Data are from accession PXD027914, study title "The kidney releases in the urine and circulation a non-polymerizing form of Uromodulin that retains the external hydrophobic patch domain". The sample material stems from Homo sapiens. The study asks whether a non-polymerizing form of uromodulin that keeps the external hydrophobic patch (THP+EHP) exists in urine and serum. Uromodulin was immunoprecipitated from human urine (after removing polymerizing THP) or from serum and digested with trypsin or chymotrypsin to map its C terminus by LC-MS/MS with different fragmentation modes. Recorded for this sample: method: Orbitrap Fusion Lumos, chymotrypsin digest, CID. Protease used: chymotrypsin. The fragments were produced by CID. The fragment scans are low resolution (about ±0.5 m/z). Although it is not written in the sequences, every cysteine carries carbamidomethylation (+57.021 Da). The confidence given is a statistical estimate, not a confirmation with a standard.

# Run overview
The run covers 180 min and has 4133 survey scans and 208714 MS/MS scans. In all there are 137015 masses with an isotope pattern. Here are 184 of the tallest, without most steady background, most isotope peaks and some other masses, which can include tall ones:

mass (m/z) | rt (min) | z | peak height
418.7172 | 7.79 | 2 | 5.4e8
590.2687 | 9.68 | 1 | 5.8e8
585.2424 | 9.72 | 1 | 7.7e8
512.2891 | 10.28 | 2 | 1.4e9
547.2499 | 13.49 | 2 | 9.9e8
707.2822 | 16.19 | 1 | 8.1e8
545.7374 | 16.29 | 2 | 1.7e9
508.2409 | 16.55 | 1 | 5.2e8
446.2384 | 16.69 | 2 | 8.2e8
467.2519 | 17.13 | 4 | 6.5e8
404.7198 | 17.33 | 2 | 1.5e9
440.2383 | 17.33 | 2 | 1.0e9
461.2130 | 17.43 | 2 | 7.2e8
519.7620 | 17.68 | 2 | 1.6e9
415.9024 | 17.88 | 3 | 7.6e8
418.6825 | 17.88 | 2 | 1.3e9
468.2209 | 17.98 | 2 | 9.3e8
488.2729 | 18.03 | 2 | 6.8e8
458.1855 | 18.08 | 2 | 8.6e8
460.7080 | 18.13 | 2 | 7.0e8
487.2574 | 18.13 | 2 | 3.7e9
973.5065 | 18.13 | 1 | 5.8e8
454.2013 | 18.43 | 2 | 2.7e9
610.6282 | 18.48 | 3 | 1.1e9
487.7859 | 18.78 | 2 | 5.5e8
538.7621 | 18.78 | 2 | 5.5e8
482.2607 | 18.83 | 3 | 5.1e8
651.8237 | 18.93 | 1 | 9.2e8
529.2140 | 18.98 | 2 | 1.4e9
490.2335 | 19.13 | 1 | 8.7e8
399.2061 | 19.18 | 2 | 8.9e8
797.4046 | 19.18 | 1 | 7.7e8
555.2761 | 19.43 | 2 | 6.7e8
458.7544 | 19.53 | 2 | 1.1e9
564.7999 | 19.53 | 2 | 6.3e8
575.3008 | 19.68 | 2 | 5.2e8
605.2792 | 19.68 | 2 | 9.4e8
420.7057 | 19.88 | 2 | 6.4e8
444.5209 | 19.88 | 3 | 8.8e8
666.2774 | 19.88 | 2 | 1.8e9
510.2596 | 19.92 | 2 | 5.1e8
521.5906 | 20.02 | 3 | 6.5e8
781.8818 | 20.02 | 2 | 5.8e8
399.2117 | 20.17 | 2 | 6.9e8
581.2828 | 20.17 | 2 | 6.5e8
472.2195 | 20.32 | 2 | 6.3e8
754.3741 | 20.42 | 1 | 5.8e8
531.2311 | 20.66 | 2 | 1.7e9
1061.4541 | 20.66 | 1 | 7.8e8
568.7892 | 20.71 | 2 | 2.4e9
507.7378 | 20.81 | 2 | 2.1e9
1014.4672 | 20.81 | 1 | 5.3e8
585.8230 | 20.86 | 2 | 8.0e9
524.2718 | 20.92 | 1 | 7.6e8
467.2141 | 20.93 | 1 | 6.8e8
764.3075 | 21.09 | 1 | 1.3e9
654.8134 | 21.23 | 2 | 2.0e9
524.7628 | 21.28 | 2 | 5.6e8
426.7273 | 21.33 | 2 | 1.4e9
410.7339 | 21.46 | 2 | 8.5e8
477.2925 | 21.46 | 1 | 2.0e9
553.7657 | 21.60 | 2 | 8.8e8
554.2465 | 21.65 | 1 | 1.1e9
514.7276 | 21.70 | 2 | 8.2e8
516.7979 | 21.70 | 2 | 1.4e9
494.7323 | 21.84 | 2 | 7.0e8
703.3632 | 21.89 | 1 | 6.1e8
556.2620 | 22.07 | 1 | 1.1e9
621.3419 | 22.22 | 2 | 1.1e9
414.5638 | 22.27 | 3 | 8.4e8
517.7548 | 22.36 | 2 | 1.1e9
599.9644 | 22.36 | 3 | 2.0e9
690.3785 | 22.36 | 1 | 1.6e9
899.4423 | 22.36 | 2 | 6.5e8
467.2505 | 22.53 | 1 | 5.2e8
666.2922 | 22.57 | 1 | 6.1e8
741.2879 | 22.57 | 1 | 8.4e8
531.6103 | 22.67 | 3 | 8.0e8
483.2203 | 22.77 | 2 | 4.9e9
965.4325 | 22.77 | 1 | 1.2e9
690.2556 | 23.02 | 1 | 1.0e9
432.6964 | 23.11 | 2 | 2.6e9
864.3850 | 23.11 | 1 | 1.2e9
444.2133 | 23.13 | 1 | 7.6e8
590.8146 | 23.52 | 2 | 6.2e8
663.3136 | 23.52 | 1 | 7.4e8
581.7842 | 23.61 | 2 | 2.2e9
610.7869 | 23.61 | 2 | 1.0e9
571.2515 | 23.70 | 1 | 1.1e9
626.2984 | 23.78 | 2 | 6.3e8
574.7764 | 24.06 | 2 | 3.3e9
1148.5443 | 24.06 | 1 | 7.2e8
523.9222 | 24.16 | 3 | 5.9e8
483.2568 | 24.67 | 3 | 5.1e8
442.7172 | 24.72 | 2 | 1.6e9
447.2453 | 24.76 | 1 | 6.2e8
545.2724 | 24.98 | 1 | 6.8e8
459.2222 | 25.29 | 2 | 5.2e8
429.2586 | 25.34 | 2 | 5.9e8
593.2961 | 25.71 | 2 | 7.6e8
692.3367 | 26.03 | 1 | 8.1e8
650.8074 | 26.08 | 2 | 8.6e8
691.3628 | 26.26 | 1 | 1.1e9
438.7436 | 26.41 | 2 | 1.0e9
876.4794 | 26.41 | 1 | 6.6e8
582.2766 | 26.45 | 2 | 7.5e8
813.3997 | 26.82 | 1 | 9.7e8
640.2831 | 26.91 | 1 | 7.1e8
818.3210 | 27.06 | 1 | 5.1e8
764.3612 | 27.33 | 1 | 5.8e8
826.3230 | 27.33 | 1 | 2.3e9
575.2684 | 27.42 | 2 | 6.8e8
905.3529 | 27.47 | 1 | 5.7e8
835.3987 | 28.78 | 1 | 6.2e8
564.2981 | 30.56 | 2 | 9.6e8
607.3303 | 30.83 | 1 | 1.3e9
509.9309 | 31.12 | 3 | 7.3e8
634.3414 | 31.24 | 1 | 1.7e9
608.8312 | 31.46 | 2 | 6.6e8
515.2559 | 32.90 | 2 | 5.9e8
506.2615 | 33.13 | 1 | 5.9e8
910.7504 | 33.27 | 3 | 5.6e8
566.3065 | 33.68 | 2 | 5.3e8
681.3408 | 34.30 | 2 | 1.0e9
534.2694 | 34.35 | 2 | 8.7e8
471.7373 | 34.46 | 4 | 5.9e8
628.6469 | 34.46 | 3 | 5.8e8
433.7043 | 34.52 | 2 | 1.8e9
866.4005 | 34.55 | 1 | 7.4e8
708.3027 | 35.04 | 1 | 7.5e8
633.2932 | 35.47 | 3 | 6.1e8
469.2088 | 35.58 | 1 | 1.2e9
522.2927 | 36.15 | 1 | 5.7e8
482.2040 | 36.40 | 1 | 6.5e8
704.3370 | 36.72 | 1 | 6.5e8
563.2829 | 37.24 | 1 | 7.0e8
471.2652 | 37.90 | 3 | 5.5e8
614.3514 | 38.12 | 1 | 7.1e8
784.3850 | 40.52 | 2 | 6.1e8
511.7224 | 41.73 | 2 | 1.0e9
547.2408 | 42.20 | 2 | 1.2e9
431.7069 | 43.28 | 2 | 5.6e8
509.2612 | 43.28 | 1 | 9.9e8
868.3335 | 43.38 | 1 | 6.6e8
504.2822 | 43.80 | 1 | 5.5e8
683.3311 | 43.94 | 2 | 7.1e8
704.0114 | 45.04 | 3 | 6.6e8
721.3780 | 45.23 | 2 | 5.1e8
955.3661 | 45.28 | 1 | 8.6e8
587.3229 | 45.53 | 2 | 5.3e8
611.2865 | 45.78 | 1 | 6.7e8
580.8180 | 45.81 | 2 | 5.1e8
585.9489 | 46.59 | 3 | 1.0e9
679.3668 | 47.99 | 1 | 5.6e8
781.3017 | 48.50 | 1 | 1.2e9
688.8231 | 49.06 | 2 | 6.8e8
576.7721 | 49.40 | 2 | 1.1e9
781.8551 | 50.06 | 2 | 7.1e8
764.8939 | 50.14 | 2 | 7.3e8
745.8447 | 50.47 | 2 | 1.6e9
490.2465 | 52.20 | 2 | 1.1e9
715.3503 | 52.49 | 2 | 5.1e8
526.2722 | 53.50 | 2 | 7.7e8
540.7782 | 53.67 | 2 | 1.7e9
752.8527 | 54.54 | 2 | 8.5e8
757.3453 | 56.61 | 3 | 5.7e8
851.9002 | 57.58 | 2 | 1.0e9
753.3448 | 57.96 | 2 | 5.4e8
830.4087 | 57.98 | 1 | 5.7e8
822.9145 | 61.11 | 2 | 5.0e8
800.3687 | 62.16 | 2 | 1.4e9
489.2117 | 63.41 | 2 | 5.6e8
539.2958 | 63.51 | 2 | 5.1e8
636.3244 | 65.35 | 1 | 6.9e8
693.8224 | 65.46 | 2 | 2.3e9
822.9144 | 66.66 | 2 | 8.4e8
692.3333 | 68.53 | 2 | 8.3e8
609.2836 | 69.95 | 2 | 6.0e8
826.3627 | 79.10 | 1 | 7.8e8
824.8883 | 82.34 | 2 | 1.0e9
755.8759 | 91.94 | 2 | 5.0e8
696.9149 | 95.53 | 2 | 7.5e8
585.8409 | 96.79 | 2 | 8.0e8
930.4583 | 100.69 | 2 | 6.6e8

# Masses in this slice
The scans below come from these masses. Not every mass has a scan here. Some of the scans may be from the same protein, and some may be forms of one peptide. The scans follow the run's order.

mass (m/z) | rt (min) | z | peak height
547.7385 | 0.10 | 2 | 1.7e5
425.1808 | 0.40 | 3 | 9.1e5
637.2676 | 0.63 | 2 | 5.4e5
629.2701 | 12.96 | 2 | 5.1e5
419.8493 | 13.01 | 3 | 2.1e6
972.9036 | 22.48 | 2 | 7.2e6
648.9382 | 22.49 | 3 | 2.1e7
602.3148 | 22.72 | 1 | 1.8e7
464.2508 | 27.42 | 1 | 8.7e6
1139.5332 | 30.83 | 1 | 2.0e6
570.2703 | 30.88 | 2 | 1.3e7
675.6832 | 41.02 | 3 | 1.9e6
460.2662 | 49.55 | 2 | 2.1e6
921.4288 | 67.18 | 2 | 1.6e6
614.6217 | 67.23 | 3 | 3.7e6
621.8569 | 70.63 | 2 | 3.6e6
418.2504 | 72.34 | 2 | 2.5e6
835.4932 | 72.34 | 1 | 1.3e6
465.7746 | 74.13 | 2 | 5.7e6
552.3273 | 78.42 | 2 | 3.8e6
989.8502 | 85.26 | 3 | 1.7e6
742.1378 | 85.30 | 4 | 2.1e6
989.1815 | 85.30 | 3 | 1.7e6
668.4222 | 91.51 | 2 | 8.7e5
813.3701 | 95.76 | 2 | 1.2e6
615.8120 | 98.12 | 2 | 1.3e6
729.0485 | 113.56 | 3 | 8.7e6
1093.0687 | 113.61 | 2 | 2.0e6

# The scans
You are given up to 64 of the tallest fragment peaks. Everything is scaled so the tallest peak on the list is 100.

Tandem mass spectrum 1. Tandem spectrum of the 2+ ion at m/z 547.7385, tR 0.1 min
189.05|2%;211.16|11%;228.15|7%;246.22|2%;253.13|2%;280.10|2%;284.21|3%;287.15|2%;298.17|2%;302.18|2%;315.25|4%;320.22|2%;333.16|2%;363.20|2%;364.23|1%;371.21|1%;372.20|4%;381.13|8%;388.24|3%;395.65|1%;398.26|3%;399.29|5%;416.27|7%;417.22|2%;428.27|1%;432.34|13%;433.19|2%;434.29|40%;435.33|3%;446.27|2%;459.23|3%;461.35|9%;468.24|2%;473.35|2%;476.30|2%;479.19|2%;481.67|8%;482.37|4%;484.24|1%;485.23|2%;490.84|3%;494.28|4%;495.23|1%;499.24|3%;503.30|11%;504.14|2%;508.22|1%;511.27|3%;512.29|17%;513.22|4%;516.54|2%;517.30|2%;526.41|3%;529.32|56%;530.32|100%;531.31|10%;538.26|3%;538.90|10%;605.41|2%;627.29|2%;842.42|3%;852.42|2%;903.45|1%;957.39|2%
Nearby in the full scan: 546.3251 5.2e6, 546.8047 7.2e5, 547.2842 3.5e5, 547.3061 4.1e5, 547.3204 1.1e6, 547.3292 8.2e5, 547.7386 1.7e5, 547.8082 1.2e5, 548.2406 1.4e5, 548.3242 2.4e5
Sequences that fit:
- HDMENPKSH (80%)
Peak annotations: 468.24: y4 | 842.42: y7 | 957.39: y8 | 461.35: b8-H2O++ | 485.23: a4 | 538.90: prec-H2O++

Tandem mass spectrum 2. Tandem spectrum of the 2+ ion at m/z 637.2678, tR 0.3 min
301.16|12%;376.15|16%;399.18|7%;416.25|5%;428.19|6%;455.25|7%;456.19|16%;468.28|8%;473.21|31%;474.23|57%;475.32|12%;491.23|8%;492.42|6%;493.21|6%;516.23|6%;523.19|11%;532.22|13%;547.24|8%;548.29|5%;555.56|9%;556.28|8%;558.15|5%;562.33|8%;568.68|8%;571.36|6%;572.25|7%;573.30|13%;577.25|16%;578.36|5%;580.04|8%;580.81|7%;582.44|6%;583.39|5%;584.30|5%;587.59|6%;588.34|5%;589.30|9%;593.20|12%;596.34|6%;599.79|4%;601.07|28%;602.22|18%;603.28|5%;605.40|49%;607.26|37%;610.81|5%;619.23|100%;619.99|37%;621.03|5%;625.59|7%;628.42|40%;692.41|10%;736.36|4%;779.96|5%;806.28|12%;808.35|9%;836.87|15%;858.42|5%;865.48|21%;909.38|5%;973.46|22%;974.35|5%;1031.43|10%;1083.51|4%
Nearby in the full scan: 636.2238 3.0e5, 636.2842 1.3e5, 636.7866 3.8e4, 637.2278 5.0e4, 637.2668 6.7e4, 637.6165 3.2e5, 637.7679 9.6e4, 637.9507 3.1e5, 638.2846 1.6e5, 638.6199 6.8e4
Sequences that fit:
- YHDM[+15.9949]ENPKSH (90%)
Peak annotations: 468.28: y4 | 582.44: y5 | 858.42: y7 | 973.46: y8 | 301.16: b2 | 416.25: b3 | 806.28: b6 | 1031.43: b8 | 628.42: prec-H2O++ | 974.35: y8 iso1

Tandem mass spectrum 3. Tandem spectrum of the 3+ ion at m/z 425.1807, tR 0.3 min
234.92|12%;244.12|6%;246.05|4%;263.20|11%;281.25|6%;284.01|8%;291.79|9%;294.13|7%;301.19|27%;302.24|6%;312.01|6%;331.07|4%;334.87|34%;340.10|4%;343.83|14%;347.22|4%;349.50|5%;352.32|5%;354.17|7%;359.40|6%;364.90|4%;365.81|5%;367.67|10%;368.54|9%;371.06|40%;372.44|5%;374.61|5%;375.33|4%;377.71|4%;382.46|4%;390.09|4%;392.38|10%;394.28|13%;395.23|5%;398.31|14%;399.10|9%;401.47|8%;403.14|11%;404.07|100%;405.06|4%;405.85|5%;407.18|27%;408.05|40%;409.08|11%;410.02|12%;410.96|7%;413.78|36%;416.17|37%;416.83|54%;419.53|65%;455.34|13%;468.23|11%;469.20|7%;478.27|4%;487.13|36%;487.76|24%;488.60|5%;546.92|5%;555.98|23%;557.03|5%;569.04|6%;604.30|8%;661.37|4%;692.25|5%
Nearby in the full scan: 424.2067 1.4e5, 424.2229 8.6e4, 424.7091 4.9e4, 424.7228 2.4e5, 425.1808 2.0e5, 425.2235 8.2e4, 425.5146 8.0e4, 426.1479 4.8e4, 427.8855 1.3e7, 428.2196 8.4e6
Same neutral mass as scan 2, at another charge and at about the same time. The peaks in common include that scan's b2, b3 and y4.
Sequences that fit:
- YHDM[+15.9949]ENPKSH (99%)
Peak annotations: 371.06: y3 | 468.23: y4 | 234.92: y4++ | 291.79: y5++ | 487.13: y8++ | 555.98: y9++ | 301.19: b2 | 416.17: b3 | 692.25: b5 | 404.07: b6++ | 419.53: prec-H2O+++

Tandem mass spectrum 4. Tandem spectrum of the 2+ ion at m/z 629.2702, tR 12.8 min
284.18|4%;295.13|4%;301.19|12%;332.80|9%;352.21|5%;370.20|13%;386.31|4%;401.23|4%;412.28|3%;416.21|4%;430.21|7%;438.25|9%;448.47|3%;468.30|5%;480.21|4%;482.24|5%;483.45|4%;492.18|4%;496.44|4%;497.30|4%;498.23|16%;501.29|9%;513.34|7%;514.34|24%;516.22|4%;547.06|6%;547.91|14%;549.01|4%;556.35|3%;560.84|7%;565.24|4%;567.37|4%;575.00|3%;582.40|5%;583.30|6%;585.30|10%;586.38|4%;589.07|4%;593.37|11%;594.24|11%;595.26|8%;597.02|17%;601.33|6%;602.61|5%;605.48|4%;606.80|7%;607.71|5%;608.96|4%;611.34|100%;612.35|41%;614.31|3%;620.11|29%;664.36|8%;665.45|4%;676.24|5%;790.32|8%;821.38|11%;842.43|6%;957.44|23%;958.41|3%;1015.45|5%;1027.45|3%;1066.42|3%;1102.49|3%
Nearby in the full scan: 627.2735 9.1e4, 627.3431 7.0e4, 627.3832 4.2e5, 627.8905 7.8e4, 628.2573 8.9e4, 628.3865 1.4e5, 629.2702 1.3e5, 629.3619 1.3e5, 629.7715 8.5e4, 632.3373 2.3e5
Relative to scan 3, this peptide measures about 15.99 Da lighter. Recurring here: scan 3's b2, b3 and y4. Shifted by that mass, divided by the ion's charge: scan 3's b5 to 676.24, y9++ to 547.91.
Sequences that fit:
- YHDMENPKSH (99%)
Peak annotations: 468.30: y4 | 582.40: y5 | 842.43: y7 | 957.44: y8 | 547.91: y9++ | 301.19: b2 | 416.21: b3 | 676.24: b5 | 790.32: b6 | 1015.45: b8 | 1102.49: b9 | 565.24: y5-NH3 | 620.11: prec-H2O++ | 958.41: y8 iso1

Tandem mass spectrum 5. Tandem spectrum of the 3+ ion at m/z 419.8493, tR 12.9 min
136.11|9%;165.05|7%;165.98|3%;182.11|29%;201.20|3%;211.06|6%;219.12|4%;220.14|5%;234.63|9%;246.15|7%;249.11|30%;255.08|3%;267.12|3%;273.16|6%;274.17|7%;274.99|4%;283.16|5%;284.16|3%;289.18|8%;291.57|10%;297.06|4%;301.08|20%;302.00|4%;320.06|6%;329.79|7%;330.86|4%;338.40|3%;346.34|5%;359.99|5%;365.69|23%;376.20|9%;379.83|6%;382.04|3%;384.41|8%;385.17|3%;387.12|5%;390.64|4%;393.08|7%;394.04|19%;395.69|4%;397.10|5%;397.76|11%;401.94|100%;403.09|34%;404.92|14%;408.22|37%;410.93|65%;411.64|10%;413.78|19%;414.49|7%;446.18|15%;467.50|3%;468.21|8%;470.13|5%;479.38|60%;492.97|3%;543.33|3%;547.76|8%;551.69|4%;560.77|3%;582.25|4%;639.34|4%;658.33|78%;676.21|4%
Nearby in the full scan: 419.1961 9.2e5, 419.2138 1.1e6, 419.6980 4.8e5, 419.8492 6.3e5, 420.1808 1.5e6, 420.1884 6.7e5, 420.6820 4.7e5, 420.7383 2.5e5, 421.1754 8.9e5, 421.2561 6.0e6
The same neutral mass as scan 4, at another charge and at about the same time. Shared peaks include scan 4's b2, b5, y4, y5 and y9++.
Sequences that fit:
- YHDMENPKSH (99%)
Peak annotations: 468.21: y4 | 234.63: y4++ | 582.25: y5 | 291.57: y5++ | 479.38: y8++ | 547.76: y9++ | 365.69: y9+++ | 301.08: b2 | 676.21: b5 | 273.16: a2 | 136.11: imm(Y)

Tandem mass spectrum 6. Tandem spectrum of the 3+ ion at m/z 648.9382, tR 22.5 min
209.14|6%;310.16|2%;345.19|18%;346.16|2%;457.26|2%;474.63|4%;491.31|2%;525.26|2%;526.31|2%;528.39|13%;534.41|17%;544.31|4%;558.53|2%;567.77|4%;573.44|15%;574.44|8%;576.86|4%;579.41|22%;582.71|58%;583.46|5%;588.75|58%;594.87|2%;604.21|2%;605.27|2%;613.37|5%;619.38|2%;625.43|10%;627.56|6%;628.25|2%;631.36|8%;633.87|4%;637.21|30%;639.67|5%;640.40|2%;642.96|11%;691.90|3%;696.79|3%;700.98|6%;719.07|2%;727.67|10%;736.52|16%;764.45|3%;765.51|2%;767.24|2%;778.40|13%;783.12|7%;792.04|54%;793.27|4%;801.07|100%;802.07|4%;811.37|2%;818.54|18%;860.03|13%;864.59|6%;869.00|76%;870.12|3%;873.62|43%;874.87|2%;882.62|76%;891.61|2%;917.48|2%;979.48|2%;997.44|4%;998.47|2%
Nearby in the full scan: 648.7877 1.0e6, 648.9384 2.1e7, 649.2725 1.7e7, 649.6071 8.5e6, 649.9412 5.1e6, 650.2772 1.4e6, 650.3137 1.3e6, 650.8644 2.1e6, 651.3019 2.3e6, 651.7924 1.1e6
Sequences that fit:
- AHTGEESVADHHEAEYY (99%)
Peak annotations: 345.19: y2 | 818.54: y14++ | 869.00: y15++ | 209.14: b2 | 625.43: b6 | 997.44: b10 | 700.98: b13++ | 736.52: b14++ | 801.07: b15++ | 534.41: b15+++ | 588.75: b16+++ | 860.03: y15-H2O++ | 864.59: b9-H2O | 727.67: b14-H2O++ | 792.04: b15-H2O++ | 873.62: b16-H2O++ | 882.62: b16++ or b9 | 998.47: b10 iso1

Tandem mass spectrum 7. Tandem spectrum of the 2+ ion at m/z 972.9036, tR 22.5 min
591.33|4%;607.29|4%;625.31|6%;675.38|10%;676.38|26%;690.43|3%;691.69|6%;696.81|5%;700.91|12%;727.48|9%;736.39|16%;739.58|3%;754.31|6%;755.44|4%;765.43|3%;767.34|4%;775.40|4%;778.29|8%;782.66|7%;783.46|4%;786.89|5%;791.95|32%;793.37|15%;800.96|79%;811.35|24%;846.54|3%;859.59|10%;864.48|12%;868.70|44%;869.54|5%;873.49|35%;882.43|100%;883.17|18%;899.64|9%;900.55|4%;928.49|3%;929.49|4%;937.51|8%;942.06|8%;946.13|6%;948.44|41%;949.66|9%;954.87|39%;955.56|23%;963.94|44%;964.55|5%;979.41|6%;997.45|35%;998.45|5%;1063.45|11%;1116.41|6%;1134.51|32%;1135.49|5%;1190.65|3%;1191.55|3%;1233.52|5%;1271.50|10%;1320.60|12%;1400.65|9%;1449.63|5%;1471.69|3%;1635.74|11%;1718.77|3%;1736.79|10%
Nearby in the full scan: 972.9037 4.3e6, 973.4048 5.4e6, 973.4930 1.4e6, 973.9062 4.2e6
Same neutral mass as scan 6, at another charge and at about the same time. Shared peaks include that scan's b6, b10, b13++, b14++, b15++ and y15++.
Sequences that fit:
- AHTGEESVADHHEAEYY (99%)
Peak annotations: 948.44: y7 | 1063.45: y8 | 1134.51: y9 | 1233.52: y10 | 1320.60: y11 | 1449.63: y12 | 1635.74: y14 | 1736.79: y15 | 868.70: y15++ | 937.51: y16++ | 625.31: b6 | 882.43: b9 | 997.45: b10 | 1271.50: b12 | 1400.65: b13 | 700.91: b13++ | 1471.69: b14 | 736.39: b14++ | 800.96: b15++ | 1718.77: y15-H2O | 607.29: b6-H2O | 864.48: b9-H2O | 979.41: b10-H2O | 727.48: b14-H2O++ | 793.37: b8-H2O or y6-H2O | 811.35: y6 or b8 | 963.94: prec-H2O++ | 998.45: b10 iso1 | 1135.49: y9 iso1

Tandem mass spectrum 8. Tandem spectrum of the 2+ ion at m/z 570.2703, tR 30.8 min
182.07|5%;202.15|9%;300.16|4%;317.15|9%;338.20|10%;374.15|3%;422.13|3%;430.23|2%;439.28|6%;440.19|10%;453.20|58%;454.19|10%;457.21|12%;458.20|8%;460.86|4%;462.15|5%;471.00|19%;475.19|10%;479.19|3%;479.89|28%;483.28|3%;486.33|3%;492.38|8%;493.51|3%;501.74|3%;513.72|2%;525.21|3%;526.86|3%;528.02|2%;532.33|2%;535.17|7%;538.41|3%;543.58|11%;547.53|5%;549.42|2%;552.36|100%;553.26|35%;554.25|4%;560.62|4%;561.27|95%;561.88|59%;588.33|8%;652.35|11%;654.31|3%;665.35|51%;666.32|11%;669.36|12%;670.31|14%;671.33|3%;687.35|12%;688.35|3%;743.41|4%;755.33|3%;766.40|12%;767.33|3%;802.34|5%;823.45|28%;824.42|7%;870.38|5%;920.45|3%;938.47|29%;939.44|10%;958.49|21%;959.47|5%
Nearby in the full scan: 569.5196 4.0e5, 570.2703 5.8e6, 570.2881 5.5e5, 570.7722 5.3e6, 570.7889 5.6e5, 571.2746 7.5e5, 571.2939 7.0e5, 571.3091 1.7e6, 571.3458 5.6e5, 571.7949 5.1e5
Sequences that fit:
- SNN[+0.9840]GTLVDRY (99%)
Peak annotations: 182.07: y1 | 338.20: y2 | 453.20: y3 | 552.36: y4 | 665.35: y5 | 766.40: y6 | 823.45: y7 | 938.47: y8 | 526.86: y9++ | 202.15: b2 | 317.15: b3 | 374.15: b4 | 475.19: b5 | 588.33: b6 | 687.35: b7 | 802.34: b8 | 958.49: b9 | 479.89: b9++ | 535.17: y4-NH3 | 920.45: y8-H2O | 300.16: b3-NH3 | 457.21: b5-H2O | 669.36: b7-H2O | 670.31: b7-NH3 | 561.27: prec-H2O++ | 454.19: y3 iso1 | 553.26: y4 iso1 | 666.32: y5 iso1 | 671.33: b7-NH3 iso1 | 688.35: b7 iso1 | 767.33: y6 iso1 | 824.42: y7 iso1 | 939.44: y8 iso1 | 959.47: b9 iso1

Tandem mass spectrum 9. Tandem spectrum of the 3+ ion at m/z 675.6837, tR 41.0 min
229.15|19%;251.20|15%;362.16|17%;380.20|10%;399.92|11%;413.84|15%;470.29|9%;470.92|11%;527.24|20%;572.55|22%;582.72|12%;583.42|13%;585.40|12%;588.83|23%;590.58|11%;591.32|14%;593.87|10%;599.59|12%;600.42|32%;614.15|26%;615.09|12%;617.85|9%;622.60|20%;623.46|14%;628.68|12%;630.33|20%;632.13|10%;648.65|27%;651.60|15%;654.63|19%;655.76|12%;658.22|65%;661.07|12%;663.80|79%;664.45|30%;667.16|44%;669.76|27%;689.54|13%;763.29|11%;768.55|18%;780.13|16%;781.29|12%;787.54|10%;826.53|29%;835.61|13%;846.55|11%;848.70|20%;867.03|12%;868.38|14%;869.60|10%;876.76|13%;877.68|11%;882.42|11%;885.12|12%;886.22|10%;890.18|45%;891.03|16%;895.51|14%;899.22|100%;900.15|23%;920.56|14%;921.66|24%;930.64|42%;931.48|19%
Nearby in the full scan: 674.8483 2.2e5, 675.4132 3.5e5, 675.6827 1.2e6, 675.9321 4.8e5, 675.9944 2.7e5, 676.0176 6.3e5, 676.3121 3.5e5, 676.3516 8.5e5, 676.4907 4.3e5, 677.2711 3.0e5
Sequences that fit:
- AANVHHPVLGM[+15.9949]TGSGIHTPL (99%)
Peak annotations: 882.42: y9 | 600.42: y12++ | 835.61: y16++ | 885.12: y17++ | 630.33: b6 | 826.53: b8 | 413.84: b8++ | 470.29: b9++ | 572.55: b11++ | 651.60: b13++ | 780.13: b16++ | 848.70: b17++ | 899.22: b18++ | 890.18: b18-H2O++ | 229.15: y2 or a3

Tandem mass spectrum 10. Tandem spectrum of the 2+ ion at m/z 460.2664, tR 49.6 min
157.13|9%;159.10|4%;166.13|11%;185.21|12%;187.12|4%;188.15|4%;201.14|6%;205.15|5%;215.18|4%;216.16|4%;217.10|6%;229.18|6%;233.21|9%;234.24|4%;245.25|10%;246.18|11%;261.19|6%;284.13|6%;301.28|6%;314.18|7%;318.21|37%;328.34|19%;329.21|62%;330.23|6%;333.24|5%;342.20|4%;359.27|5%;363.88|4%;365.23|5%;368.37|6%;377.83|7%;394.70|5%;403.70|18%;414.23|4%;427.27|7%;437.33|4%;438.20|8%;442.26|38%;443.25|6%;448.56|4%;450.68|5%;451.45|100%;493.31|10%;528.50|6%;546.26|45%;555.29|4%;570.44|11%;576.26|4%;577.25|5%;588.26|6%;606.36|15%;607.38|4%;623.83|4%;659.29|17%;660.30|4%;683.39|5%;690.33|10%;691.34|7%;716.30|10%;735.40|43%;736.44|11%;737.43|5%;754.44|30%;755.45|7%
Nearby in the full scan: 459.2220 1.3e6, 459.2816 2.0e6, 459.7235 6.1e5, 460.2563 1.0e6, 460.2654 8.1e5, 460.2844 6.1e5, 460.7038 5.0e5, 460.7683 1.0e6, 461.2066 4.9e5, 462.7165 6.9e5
Sequences that fit:
- AIEIQKAF (95%)
Peak annotations: 166.13: y1 | 365.23: y3 | 493.31: y4 | 606.36: y5 | 735.40: y6 | 185.21: b2 | 314.18: b3 | 427.27: b4 | 555.29: b5 | 683.39: b6 | 754.44: b7 | 157.13: a2 | 451.45: prec-H2O++ | 607.38: y5 iso1 | 755.45: b7 iso1

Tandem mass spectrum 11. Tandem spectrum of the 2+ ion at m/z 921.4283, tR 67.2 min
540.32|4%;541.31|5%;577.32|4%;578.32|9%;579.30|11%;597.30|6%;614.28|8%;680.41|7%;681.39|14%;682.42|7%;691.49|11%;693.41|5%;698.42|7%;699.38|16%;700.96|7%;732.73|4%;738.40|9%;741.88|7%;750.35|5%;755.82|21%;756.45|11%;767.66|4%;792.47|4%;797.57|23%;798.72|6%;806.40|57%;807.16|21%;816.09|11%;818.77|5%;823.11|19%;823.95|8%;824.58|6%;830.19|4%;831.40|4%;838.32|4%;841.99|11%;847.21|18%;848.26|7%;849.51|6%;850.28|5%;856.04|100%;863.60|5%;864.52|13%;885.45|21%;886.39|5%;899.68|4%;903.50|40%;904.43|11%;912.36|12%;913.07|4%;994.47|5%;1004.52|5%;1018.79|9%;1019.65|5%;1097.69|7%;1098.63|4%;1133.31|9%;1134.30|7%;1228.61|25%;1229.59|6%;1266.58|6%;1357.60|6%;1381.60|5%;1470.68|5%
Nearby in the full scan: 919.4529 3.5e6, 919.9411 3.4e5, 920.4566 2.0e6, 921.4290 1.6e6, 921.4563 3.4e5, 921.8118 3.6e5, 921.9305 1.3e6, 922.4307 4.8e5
Sequences that fit:
- NPCLEPHRFN[+0.9840]DTEVL (95%)
Peak annotations: 838.32: y7 | 994.47: y8 | 1228.61: y10 | 1357.60: y11 | 1470.68: y12 | 816.09: y13++ | 864.52: y14++ | 614.28: b5 | 1004.52: b8 | 1266.58: b10 | 1381.60: b11 | 806.40: b13++ | 856.04: b14++ | 597.30: b5-NH3 | 693.41: b6-H2O | 831.40: b7-NH3 | 691.49: y6 or b11++ | 912.36: prec-H2O++ | 1229.59: y10 iso1

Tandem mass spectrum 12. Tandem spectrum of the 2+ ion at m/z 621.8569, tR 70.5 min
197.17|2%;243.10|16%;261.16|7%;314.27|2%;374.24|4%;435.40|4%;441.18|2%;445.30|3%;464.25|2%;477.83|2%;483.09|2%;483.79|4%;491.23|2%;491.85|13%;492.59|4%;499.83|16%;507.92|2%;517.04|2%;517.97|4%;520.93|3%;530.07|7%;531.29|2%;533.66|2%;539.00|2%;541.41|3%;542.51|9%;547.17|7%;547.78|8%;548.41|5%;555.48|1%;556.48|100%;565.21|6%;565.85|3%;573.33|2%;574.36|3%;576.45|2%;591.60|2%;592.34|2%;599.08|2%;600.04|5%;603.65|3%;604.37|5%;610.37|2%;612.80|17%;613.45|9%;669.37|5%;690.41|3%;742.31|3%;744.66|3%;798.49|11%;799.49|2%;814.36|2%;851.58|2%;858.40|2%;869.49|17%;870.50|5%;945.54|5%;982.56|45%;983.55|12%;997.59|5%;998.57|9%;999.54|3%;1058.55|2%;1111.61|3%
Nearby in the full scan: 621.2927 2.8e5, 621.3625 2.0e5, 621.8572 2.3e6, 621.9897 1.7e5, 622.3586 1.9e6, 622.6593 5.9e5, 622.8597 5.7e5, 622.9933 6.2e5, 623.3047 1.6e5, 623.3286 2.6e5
Sequences that fit:
- ALISRQEALEL (99%)
Peak annotations: 261.16: y2 | 374.24: y3 | 445.30: y4 | 574.36: y5 | 945.54: y8 | 541.41: b5 | 669.37: b6 | 798.49: b7 | 869.49: b8 | 982.56: b9 | 491.85: b9++ | 1111.61: b10 | 556.48: b10++ | 243.10: y2-H2O | 547.78: b10-NH3++ or b10-H2O++ | 612.80: prec-H2O++ | 799.49: b7 iso1 | 870.50: b8 iso1 | 983.55: b9 iso1

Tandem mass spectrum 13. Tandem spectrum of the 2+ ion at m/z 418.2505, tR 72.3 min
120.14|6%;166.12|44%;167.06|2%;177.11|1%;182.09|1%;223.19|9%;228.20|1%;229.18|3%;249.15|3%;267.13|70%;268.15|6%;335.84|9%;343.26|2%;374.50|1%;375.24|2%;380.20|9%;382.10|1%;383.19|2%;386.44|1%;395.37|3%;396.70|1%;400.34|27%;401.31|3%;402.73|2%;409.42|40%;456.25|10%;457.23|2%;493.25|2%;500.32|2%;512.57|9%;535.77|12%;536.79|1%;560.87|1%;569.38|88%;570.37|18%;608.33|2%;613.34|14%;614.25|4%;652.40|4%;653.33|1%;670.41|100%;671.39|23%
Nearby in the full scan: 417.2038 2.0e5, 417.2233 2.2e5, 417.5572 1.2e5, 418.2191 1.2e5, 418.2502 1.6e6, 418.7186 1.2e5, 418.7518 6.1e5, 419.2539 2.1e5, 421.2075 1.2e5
Sequences that fit:
- KVDLITF (99%)
Peak annotations: 166.12: y1 | 267.13: y2 | 380.20: y3 | 608.33: y5 | 343.26: b3 | 456.25: b4 | 569.38: b5 | 670.41: b6 | 335.84: b6++ | 249.15: y2-H2O | 652.40: b6-H2O | 409.42: prec-H2O++ | 120.14: imm(F) | 457.23: b4 iso1 | 570.37: b5 iso1 | 671.39: b6 iso1

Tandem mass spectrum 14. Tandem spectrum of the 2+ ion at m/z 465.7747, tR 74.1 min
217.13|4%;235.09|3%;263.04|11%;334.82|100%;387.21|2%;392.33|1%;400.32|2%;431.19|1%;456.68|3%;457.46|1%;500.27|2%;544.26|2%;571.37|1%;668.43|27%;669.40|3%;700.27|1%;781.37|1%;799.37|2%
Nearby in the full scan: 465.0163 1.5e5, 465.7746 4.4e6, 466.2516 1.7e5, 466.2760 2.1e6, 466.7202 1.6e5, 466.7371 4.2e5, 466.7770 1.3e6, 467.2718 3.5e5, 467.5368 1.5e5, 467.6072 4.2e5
Sequences that fit:
- FDPAIRVL (99%)
Peak annotations: 387.21: y3 | 668.43: y6 | 334.82: y6++ | 263.04: b2 | 431.19: b4 | 544.26: b5 | 799.37: b7 | 400.32: b7++ | 781.37: b7-H2O | 235.09: a2 | 456.68: prec-H2O++ | 669.40: y6 iso1

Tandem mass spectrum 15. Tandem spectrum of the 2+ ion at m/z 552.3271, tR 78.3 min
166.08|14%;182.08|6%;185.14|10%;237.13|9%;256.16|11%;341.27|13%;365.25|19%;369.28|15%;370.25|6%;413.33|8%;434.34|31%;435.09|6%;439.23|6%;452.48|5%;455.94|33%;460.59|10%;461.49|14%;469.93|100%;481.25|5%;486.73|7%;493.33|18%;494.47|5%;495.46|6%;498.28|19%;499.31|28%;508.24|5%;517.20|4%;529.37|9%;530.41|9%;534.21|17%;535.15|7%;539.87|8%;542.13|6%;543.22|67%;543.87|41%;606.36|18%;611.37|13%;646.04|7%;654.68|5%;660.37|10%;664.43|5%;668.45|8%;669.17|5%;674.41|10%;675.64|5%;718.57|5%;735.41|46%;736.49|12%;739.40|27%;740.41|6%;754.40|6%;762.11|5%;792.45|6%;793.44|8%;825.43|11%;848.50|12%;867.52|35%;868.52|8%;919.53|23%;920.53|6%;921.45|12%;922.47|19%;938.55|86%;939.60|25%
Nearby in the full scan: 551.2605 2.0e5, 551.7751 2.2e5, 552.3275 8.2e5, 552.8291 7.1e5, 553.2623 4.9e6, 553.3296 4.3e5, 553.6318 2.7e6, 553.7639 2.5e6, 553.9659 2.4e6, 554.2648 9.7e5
Relative to scan 10, this peptide measures about 184.12 Da heavier. Recurring here: scan 10's y1, y3, y4, y5 and y6. Shifted by that mass: scan 10's b2 to 369.28 (b4 here), b3 to 498.28 (b5 here), b4 to 611.37 (b6 here), b5 to 739.40 (b7 here), b6 to 867.52 (b8 here).
Sequences that fit:
- LAAIEIQKAF (99%)
Peak annotations: 166.08: y1 | 237.13: y2 | 365.25: y3 | 493.33: y4 | 606.36: y5 | 735.41: y6 | 848.50: y7 | 919.53: y8 | 185.14: b2 | 256.16: b3 | 369.28: b4 | 498.28: b5 | 611.37: b6 | 739.40: b7 | 867.52: b8 | 434.34: b8++ | 938.55: b9 | 469.93: b9++ | 921.45: b9-NH3 | 341.27: a4 | 543.22: prec-H2O++ | 494.47: y4 iso1 | 736.49: y6 iso1 | 740.41: b7 iso1 | 868.52: b8 iso1 | 939.60: b9 iso1

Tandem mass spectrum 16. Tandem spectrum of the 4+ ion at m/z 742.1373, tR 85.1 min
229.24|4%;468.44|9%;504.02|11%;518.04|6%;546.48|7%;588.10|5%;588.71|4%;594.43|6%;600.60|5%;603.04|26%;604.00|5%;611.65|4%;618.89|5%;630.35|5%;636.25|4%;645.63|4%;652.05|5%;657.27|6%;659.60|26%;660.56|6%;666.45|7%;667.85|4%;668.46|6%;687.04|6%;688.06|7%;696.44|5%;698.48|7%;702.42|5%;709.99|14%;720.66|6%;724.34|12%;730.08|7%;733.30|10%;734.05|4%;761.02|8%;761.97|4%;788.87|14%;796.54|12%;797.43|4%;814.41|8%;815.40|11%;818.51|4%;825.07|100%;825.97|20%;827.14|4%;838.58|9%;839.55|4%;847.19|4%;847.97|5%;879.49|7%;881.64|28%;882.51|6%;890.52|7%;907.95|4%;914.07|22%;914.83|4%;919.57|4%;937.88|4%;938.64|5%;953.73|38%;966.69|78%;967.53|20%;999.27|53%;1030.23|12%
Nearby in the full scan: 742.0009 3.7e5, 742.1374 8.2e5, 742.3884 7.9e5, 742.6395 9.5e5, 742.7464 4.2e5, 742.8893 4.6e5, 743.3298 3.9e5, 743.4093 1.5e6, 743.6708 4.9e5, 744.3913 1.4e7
Sequences that fit:
- IIAQVAKNPVGLIGAEN[+0.9840]ATGETDPSHSKF (45%)
Peak annotations: 702.42: y6 | 761.02: y14++ | 796.54: y15++ | 825.07: y16++ | 881.64: y17++ | 966.69: y19++ | 709.99: y21+++ | 914.07: y27+++ | 724.34: b7 | 838.58: b8 | 468.44: b9++ | 603.04: b12++ | 659.60: b13++ | 688.06: b14++ | 839.55: b8 iso1

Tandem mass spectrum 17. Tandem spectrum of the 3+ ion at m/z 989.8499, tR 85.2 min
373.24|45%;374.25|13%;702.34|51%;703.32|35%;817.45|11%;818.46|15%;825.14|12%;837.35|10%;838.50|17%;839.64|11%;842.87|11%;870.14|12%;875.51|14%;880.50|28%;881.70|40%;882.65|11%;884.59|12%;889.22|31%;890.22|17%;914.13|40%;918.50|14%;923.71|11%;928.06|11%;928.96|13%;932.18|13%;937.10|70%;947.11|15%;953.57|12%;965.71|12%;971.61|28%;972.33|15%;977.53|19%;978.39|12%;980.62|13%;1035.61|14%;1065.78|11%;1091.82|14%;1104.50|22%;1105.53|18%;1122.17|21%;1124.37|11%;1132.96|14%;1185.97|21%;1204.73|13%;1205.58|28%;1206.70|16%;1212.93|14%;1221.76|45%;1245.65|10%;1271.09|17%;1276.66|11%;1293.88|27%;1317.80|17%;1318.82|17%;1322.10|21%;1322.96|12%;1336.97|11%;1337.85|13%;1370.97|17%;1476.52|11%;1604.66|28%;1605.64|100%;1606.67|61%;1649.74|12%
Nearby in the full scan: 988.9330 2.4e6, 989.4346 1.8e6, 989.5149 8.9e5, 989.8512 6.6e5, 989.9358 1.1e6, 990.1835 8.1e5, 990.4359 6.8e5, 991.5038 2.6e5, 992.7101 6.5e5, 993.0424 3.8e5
Sequences that fit:
- IIAQVAKNPVGLIGAEN[+0.9840]ATGETDPSHSKF selected as M+2 (75%)
- IIAQVAKN[+0.9840]PVGLIGAENATGETDPSHSKF selected as M+2 (10%)
Peak annotations (best match): 702.34: y6 | 817.45: y7 | 1104.50: y10 | 1205.58: y11 | 1276.66: y12 | 825.14: y16++ | 881.70: y17++ | 1185.97: y23++ | 1271.09: y25++ | 914.13: y27+++ | 838.50: b8 | 1204.73: b12 | 1317.80: b13 | 1336.97: b27++ | 918.50: y8 or b9-NH3 | 839.64: b8 iso1 | 1105.53: y10 iso1 | 1206.70: y11 iso1 | 1318.82: b13 iso1

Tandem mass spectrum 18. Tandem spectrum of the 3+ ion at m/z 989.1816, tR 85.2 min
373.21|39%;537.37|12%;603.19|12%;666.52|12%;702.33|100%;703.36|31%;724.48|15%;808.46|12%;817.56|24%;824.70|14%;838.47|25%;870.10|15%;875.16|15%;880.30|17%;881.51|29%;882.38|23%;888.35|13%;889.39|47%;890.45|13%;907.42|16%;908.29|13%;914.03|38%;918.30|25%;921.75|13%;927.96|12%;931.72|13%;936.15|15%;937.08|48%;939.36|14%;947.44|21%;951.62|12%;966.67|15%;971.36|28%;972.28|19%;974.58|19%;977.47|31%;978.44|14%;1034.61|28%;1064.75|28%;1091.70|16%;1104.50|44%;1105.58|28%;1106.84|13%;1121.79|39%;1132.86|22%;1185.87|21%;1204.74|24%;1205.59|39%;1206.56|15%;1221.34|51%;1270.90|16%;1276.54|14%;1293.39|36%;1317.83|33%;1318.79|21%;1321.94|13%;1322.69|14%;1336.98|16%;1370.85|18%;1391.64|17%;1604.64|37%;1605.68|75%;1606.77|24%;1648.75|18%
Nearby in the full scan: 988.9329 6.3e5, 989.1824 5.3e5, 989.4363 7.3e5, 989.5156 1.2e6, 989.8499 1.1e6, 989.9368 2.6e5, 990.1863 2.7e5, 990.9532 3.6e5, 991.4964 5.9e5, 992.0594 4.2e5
Sequences that fit:
- IIAQVAKNPVGLIGAEN[+0.9840]ATGETDPSHSKF (95%)
Peak annotations: 702.33: y6 | 918.30: y8 | 1104.50: y10 | 1205.59: y11 | 1276.54: y12 | 1391.64: y13 | 1648.75: y16 | 966.67: y19++ | 1064.75: y21++ | 1121.79: y22++ | 1185.87: y23++ | 1221.34: y24++ | 1270.90: y25++ | 914.03: y27+++ | 724.48: b7 | 838.47: b8 | 1034.61: b10 | 1091.70: b11 | 1204.74: b12 | 1317.83: b13 | 931.72: b19++ | 1132.86: b23++ | 1293.39: b26++ | 1336.98: b27++ | 603.19: b12++ or y11++ | 703.36: y6 iso1 | 1105.58: y10 iso1 | 1206.56: y11 iso1 | 1318.79: b13 iso1

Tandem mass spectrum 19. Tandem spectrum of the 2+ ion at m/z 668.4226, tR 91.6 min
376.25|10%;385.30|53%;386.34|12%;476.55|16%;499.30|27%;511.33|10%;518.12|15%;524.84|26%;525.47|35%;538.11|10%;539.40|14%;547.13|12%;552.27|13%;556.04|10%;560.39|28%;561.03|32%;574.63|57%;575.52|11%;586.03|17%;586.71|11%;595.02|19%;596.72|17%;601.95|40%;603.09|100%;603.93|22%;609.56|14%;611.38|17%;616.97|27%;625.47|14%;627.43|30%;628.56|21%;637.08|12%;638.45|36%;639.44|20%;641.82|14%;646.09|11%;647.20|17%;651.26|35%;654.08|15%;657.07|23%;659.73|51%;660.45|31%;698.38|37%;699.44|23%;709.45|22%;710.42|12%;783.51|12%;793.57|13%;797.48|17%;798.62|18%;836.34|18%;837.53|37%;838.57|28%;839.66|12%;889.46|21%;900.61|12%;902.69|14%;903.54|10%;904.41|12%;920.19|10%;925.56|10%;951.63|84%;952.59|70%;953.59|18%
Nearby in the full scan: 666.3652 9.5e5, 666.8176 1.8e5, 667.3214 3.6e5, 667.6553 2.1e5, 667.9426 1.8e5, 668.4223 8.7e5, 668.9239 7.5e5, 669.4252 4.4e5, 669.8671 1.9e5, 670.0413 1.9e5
Sequences that fit:
- LIIAQVAKNPVGL (99%)
Peak annotations: 385.30: y4 | 499.30: y5 | 627.43: y6 | 698.38: y7 | 797.48: y8 | 925.56: y9 | 539.40: b5 | 638.45: b6 | 709.45: b7 | 837.53: b8 | 951.63: b9 | 574.63: b11++ | 511.33: a5 | 659.73: prec-H2O++ | 386.34: y4 iso1 | 710.42: b7 iso1

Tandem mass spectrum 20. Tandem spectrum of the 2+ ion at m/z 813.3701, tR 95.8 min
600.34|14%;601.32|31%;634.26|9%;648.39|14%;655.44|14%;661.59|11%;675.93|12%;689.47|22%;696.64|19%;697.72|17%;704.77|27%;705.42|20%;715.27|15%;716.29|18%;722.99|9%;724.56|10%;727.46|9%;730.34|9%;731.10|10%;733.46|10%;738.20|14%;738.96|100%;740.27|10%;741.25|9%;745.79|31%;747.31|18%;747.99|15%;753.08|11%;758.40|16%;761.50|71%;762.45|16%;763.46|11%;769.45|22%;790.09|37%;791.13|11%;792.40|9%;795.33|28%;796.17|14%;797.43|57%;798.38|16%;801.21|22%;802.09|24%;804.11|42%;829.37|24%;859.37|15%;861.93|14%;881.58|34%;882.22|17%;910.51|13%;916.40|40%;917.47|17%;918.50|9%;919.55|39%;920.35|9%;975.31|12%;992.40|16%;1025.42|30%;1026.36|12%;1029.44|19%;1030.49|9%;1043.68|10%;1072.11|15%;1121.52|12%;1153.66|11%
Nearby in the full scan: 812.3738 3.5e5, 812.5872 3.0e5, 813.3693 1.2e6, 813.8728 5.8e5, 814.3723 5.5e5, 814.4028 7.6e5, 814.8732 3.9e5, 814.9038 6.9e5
Sequences that fit:
- MNQNLDIYEQQVM (90%)
Peak annotations: 634.26: y5 | 797.43: y6 | 910.51: y7 | 1025.42: y8 | 601.32: b5 | 716.29: b6 | 829.37: b7 | 992.40: b8 | 1121.52: b9 | 804.11: prec-H2O++ | 798.38: y6 iso1 | 1026.36: y8 iso1

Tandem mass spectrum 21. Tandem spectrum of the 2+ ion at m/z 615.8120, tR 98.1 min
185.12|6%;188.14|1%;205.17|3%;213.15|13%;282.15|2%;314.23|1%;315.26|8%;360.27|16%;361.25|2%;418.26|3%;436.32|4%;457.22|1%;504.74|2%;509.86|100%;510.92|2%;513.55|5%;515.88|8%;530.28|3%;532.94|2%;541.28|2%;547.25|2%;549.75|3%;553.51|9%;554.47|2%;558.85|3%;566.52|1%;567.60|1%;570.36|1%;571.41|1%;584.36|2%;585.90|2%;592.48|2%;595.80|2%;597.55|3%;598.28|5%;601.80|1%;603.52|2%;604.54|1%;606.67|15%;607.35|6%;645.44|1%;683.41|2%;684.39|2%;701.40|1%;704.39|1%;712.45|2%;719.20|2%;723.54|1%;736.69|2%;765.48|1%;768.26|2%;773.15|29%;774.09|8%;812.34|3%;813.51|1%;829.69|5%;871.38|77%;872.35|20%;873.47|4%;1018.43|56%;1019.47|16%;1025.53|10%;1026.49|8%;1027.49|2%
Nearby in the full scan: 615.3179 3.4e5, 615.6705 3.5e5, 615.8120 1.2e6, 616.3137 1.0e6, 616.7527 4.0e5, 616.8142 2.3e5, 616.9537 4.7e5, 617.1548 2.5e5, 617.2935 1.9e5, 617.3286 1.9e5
Sequences that fit:
- IVFPEDGIHGF (99%)
Peak annotations: 530.28: y5 | 871.38: y8 | 436.32: y8++ | 1018.43: y9 | 509.86: y9++ | 213.15: b2 | 205.17: y2-H2O | 185.12: a2 | 360.27: b3 or y3 | 606.67: prec-H2O++ | 872.35: y8 iso1 | 1019.47: y9 iso1

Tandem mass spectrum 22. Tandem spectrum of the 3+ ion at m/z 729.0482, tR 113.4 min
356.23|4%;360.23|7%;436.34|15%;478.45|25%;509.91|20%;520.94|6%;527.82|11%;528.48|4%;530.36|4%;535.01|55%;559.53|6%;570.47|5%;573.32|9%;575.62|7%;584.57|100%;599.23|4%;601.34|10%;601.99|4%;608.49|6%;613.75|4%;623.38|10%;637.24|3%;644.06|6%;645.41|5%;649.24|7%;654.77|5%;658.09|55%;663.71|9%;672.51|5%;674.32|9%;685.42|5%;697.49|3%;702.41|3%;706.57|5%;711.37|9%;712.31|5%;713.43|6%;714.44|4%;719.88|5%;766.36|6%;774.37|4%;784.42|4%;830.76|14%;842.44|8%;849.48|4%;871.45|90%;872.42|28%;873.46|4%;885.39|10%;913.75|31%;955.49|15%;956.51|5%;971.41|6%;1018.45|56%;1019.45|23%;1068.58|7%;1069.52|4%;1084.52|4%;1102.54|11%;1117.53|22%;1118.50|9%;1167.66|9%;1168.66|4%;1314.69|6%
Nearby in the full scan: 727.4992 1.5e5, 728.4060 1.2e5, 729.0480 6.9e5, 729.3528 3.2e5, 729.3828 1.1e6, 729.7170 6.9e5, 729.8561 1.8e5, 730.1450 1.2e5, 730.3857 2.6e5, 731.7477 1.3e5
Relative to scan 21, the neutral mass is about 954.51 Da heavier. Recurring here: scan 21's y5, y8, y8++, y9 and y9++. Moved by the same mass: that scan's b2 to 1167.66 (b11 here).
Sequences that fit:
- TAAQKDVQIIVFPEDGIHGF (99%)
Peak annotations: 360.23: y3 | 530.36: y5 | 645.41: y6 | 774.37: y7 | 871.45: y8 | 436.34: y8++ | 1018.45: y9 | 509.91: y9++ | 1117.53: y10 | 672.51: y12++ | 971.41: y17++ | 842.44: b8 | 955.49: b9 | 478.45: b9++ | 1068.58: b10 | 535.01: b10++ | 1167.66: b11 | 584.57: b11++ | 1314.69: b12 | 658.09: b12++ | 706.57: b13++ | 913.75: b17++ | 674.32: b19+++ | 872.42: y8 iso1 | 956.51: b9 iso1 | 1019.45: y9 iso1 | 1069.52: b10 iso1 | 1118.50: y10 iso1 | 1168.66: b11 iso1

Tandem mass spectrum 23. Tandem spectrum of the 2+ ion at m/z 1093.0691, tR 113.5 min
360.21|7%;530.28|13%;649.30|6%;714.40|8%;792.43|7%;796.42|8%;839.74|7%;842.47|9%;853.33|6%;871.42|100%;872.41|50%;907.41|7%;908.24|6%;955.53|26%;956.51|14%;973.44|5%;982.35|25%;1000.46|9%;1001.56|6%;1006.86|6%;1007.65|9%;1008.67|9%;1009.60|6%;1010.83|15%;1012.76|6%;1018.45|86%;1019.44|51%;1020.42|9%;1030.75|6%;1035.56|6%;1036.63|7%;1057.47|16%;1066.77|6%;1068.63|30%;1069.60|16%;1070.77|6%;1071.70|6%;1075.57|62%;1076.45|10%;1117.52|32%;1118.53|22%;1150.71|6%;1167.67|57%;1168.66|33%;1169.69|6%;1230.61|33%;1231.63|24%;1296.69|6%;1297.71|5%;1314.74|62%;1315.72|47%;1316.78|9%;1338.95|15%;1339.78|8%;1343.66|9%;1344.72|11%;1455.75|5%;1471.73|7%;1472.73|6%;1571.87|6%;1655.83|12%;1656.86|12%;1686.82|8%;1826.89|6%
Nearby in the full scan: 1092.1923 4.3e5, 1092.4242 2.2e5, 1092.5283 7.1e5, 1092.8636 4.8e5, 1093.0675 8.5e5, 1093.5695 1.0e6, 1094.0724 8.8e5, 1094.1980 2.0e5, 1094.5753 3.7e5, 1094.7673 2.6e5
The same neutral mass as scan 22, at another charge and at about the same time. The peaks in common include scan 22's b10, b11, b12, y3, y5, y8, y9 and y10.
Sequences that fit:
- TAAQKDVQIIVFPEDGIHGF (99%)
Peak annotations: 360.21: y3 | 530.28: y5 | 871.42: y8 | 1018.45: y9 | 1117.52: y10 | 1230.61: y11 | 1343.66: y12 | 1471.73: y13 | 907.41: y16++ | 714.40: b7 | 842.47: b8 | 955.53: b9 | 1068.63: b10 | 1167.67: b11 | 1314.74: b12 | 1655.83: b15 | 982.35: b18++ | 1010.83: b19++ | 853.33: y8-H2O | 1000.46: y9-H2O | 1150.71: b11-NH3 | 1296.69: b12-H2O | 872.41: y8 iso1 | 956.51: b9 iso1 | 1001.56: y9-H2O iso1 | 1019.44: y9 iso1 | 1069.60: b10 iso1 | 1118.53: y10 iso1 | 1168.66: b11 iso1 | 1231.63: y11 iso1 | 1315.72: b12 iso1 | 1472.73: y13 iso1 | 1656.86: b15 iso1

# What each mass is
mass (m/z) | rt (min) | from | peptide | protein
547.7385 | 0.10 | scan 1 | HDMENPKSH (uncertain) | BTD, if the peptide is right
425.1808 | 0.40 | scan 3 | YHDM[+15.9949]ENPKSH | BTD
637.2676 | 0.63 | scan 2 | YHDM[+15.9949]ENPKSH | BTD
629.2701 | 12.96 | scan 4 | YHDMENPKSH | BTD
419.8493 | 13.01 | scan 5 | YHDMENPKSH | BTD
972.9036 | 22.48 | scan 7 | AHTGEESVADHHEAEYY | BTD
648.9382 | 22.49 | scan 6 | AHTGEESVADHHEAEYY | BTD
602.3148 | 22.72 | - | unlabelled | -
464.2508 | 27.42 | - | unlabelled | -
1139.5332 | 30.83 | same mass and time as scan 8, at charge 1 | SNN[+0.9840]GTLVDRY | BTD
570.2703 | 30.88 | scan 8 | SNN[+0.9840]GTLVDRY | BTD
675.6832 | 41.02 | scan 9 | AANVHHPVLGM[+15.9949]TGSGIHTPL | BTD
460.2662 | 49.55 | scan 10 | AIEIQKAF | BTD
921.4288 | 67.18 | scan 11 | NPCLEPHRFN[+0.9840]DTEVL | BTD
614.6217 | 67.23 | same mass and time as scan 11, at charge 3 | NPCLEPHRFN[+0.9840]DTEVL | BTD
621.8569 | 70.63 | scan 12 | ALISRQEALEL | BTD
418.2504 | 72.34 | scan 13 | KVDLITF | BTD
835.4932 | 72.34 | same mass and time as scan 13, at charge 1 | KVDLITF | BTD
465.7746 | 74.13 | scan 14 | FDPAIRVL | BTD
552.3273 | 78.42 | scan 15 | LAAIEIQKAF | BTD
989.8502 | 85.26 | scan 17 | IIAQVAKNPVGLIGAEN[+0.9840]ATGETDPSHSKF selected as M+2 (uncertain) | BTD
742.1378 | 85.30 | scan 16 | IIAQVAKNPVGLIGAEN[+0.9840]ATGETDPSHSKF (only a guess) | BTD, if the peptide is right
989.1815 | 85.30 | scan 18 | IIAQVAKNPVGLIGAEN[+0.9840]ATGETDPSHSKF | BTD
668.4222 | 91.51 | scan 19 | LIIAQVAKNPVGL | BTD
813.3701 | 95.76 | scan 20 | MNQNLDIYEQQVM | BTD
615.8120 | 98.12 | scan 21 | IVFPEDGIHGF | BTD
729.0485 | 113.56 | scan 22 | TAAQKDVQIIVFPEDGIHGF | BTD
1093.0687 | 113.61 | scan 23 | TAAQKDVQIIVFPEDGIHGF | BTD

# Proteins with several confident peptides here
- Scans 2, 3, 4, 5, 6, 7, 8, 9, 10, 11, 12, 13, 14, 15, 17, 18, 19, 20, 21, 22 and 23: 15 peptides of Biotinidase (BTD, P43251). These scans cover residues 42-58, 75-118, 141-155, 201-210, 226-232, 251-258, 279-288, 298-317 and 322-361 of its 543 residues. Scans 1 and 16 may belong here too.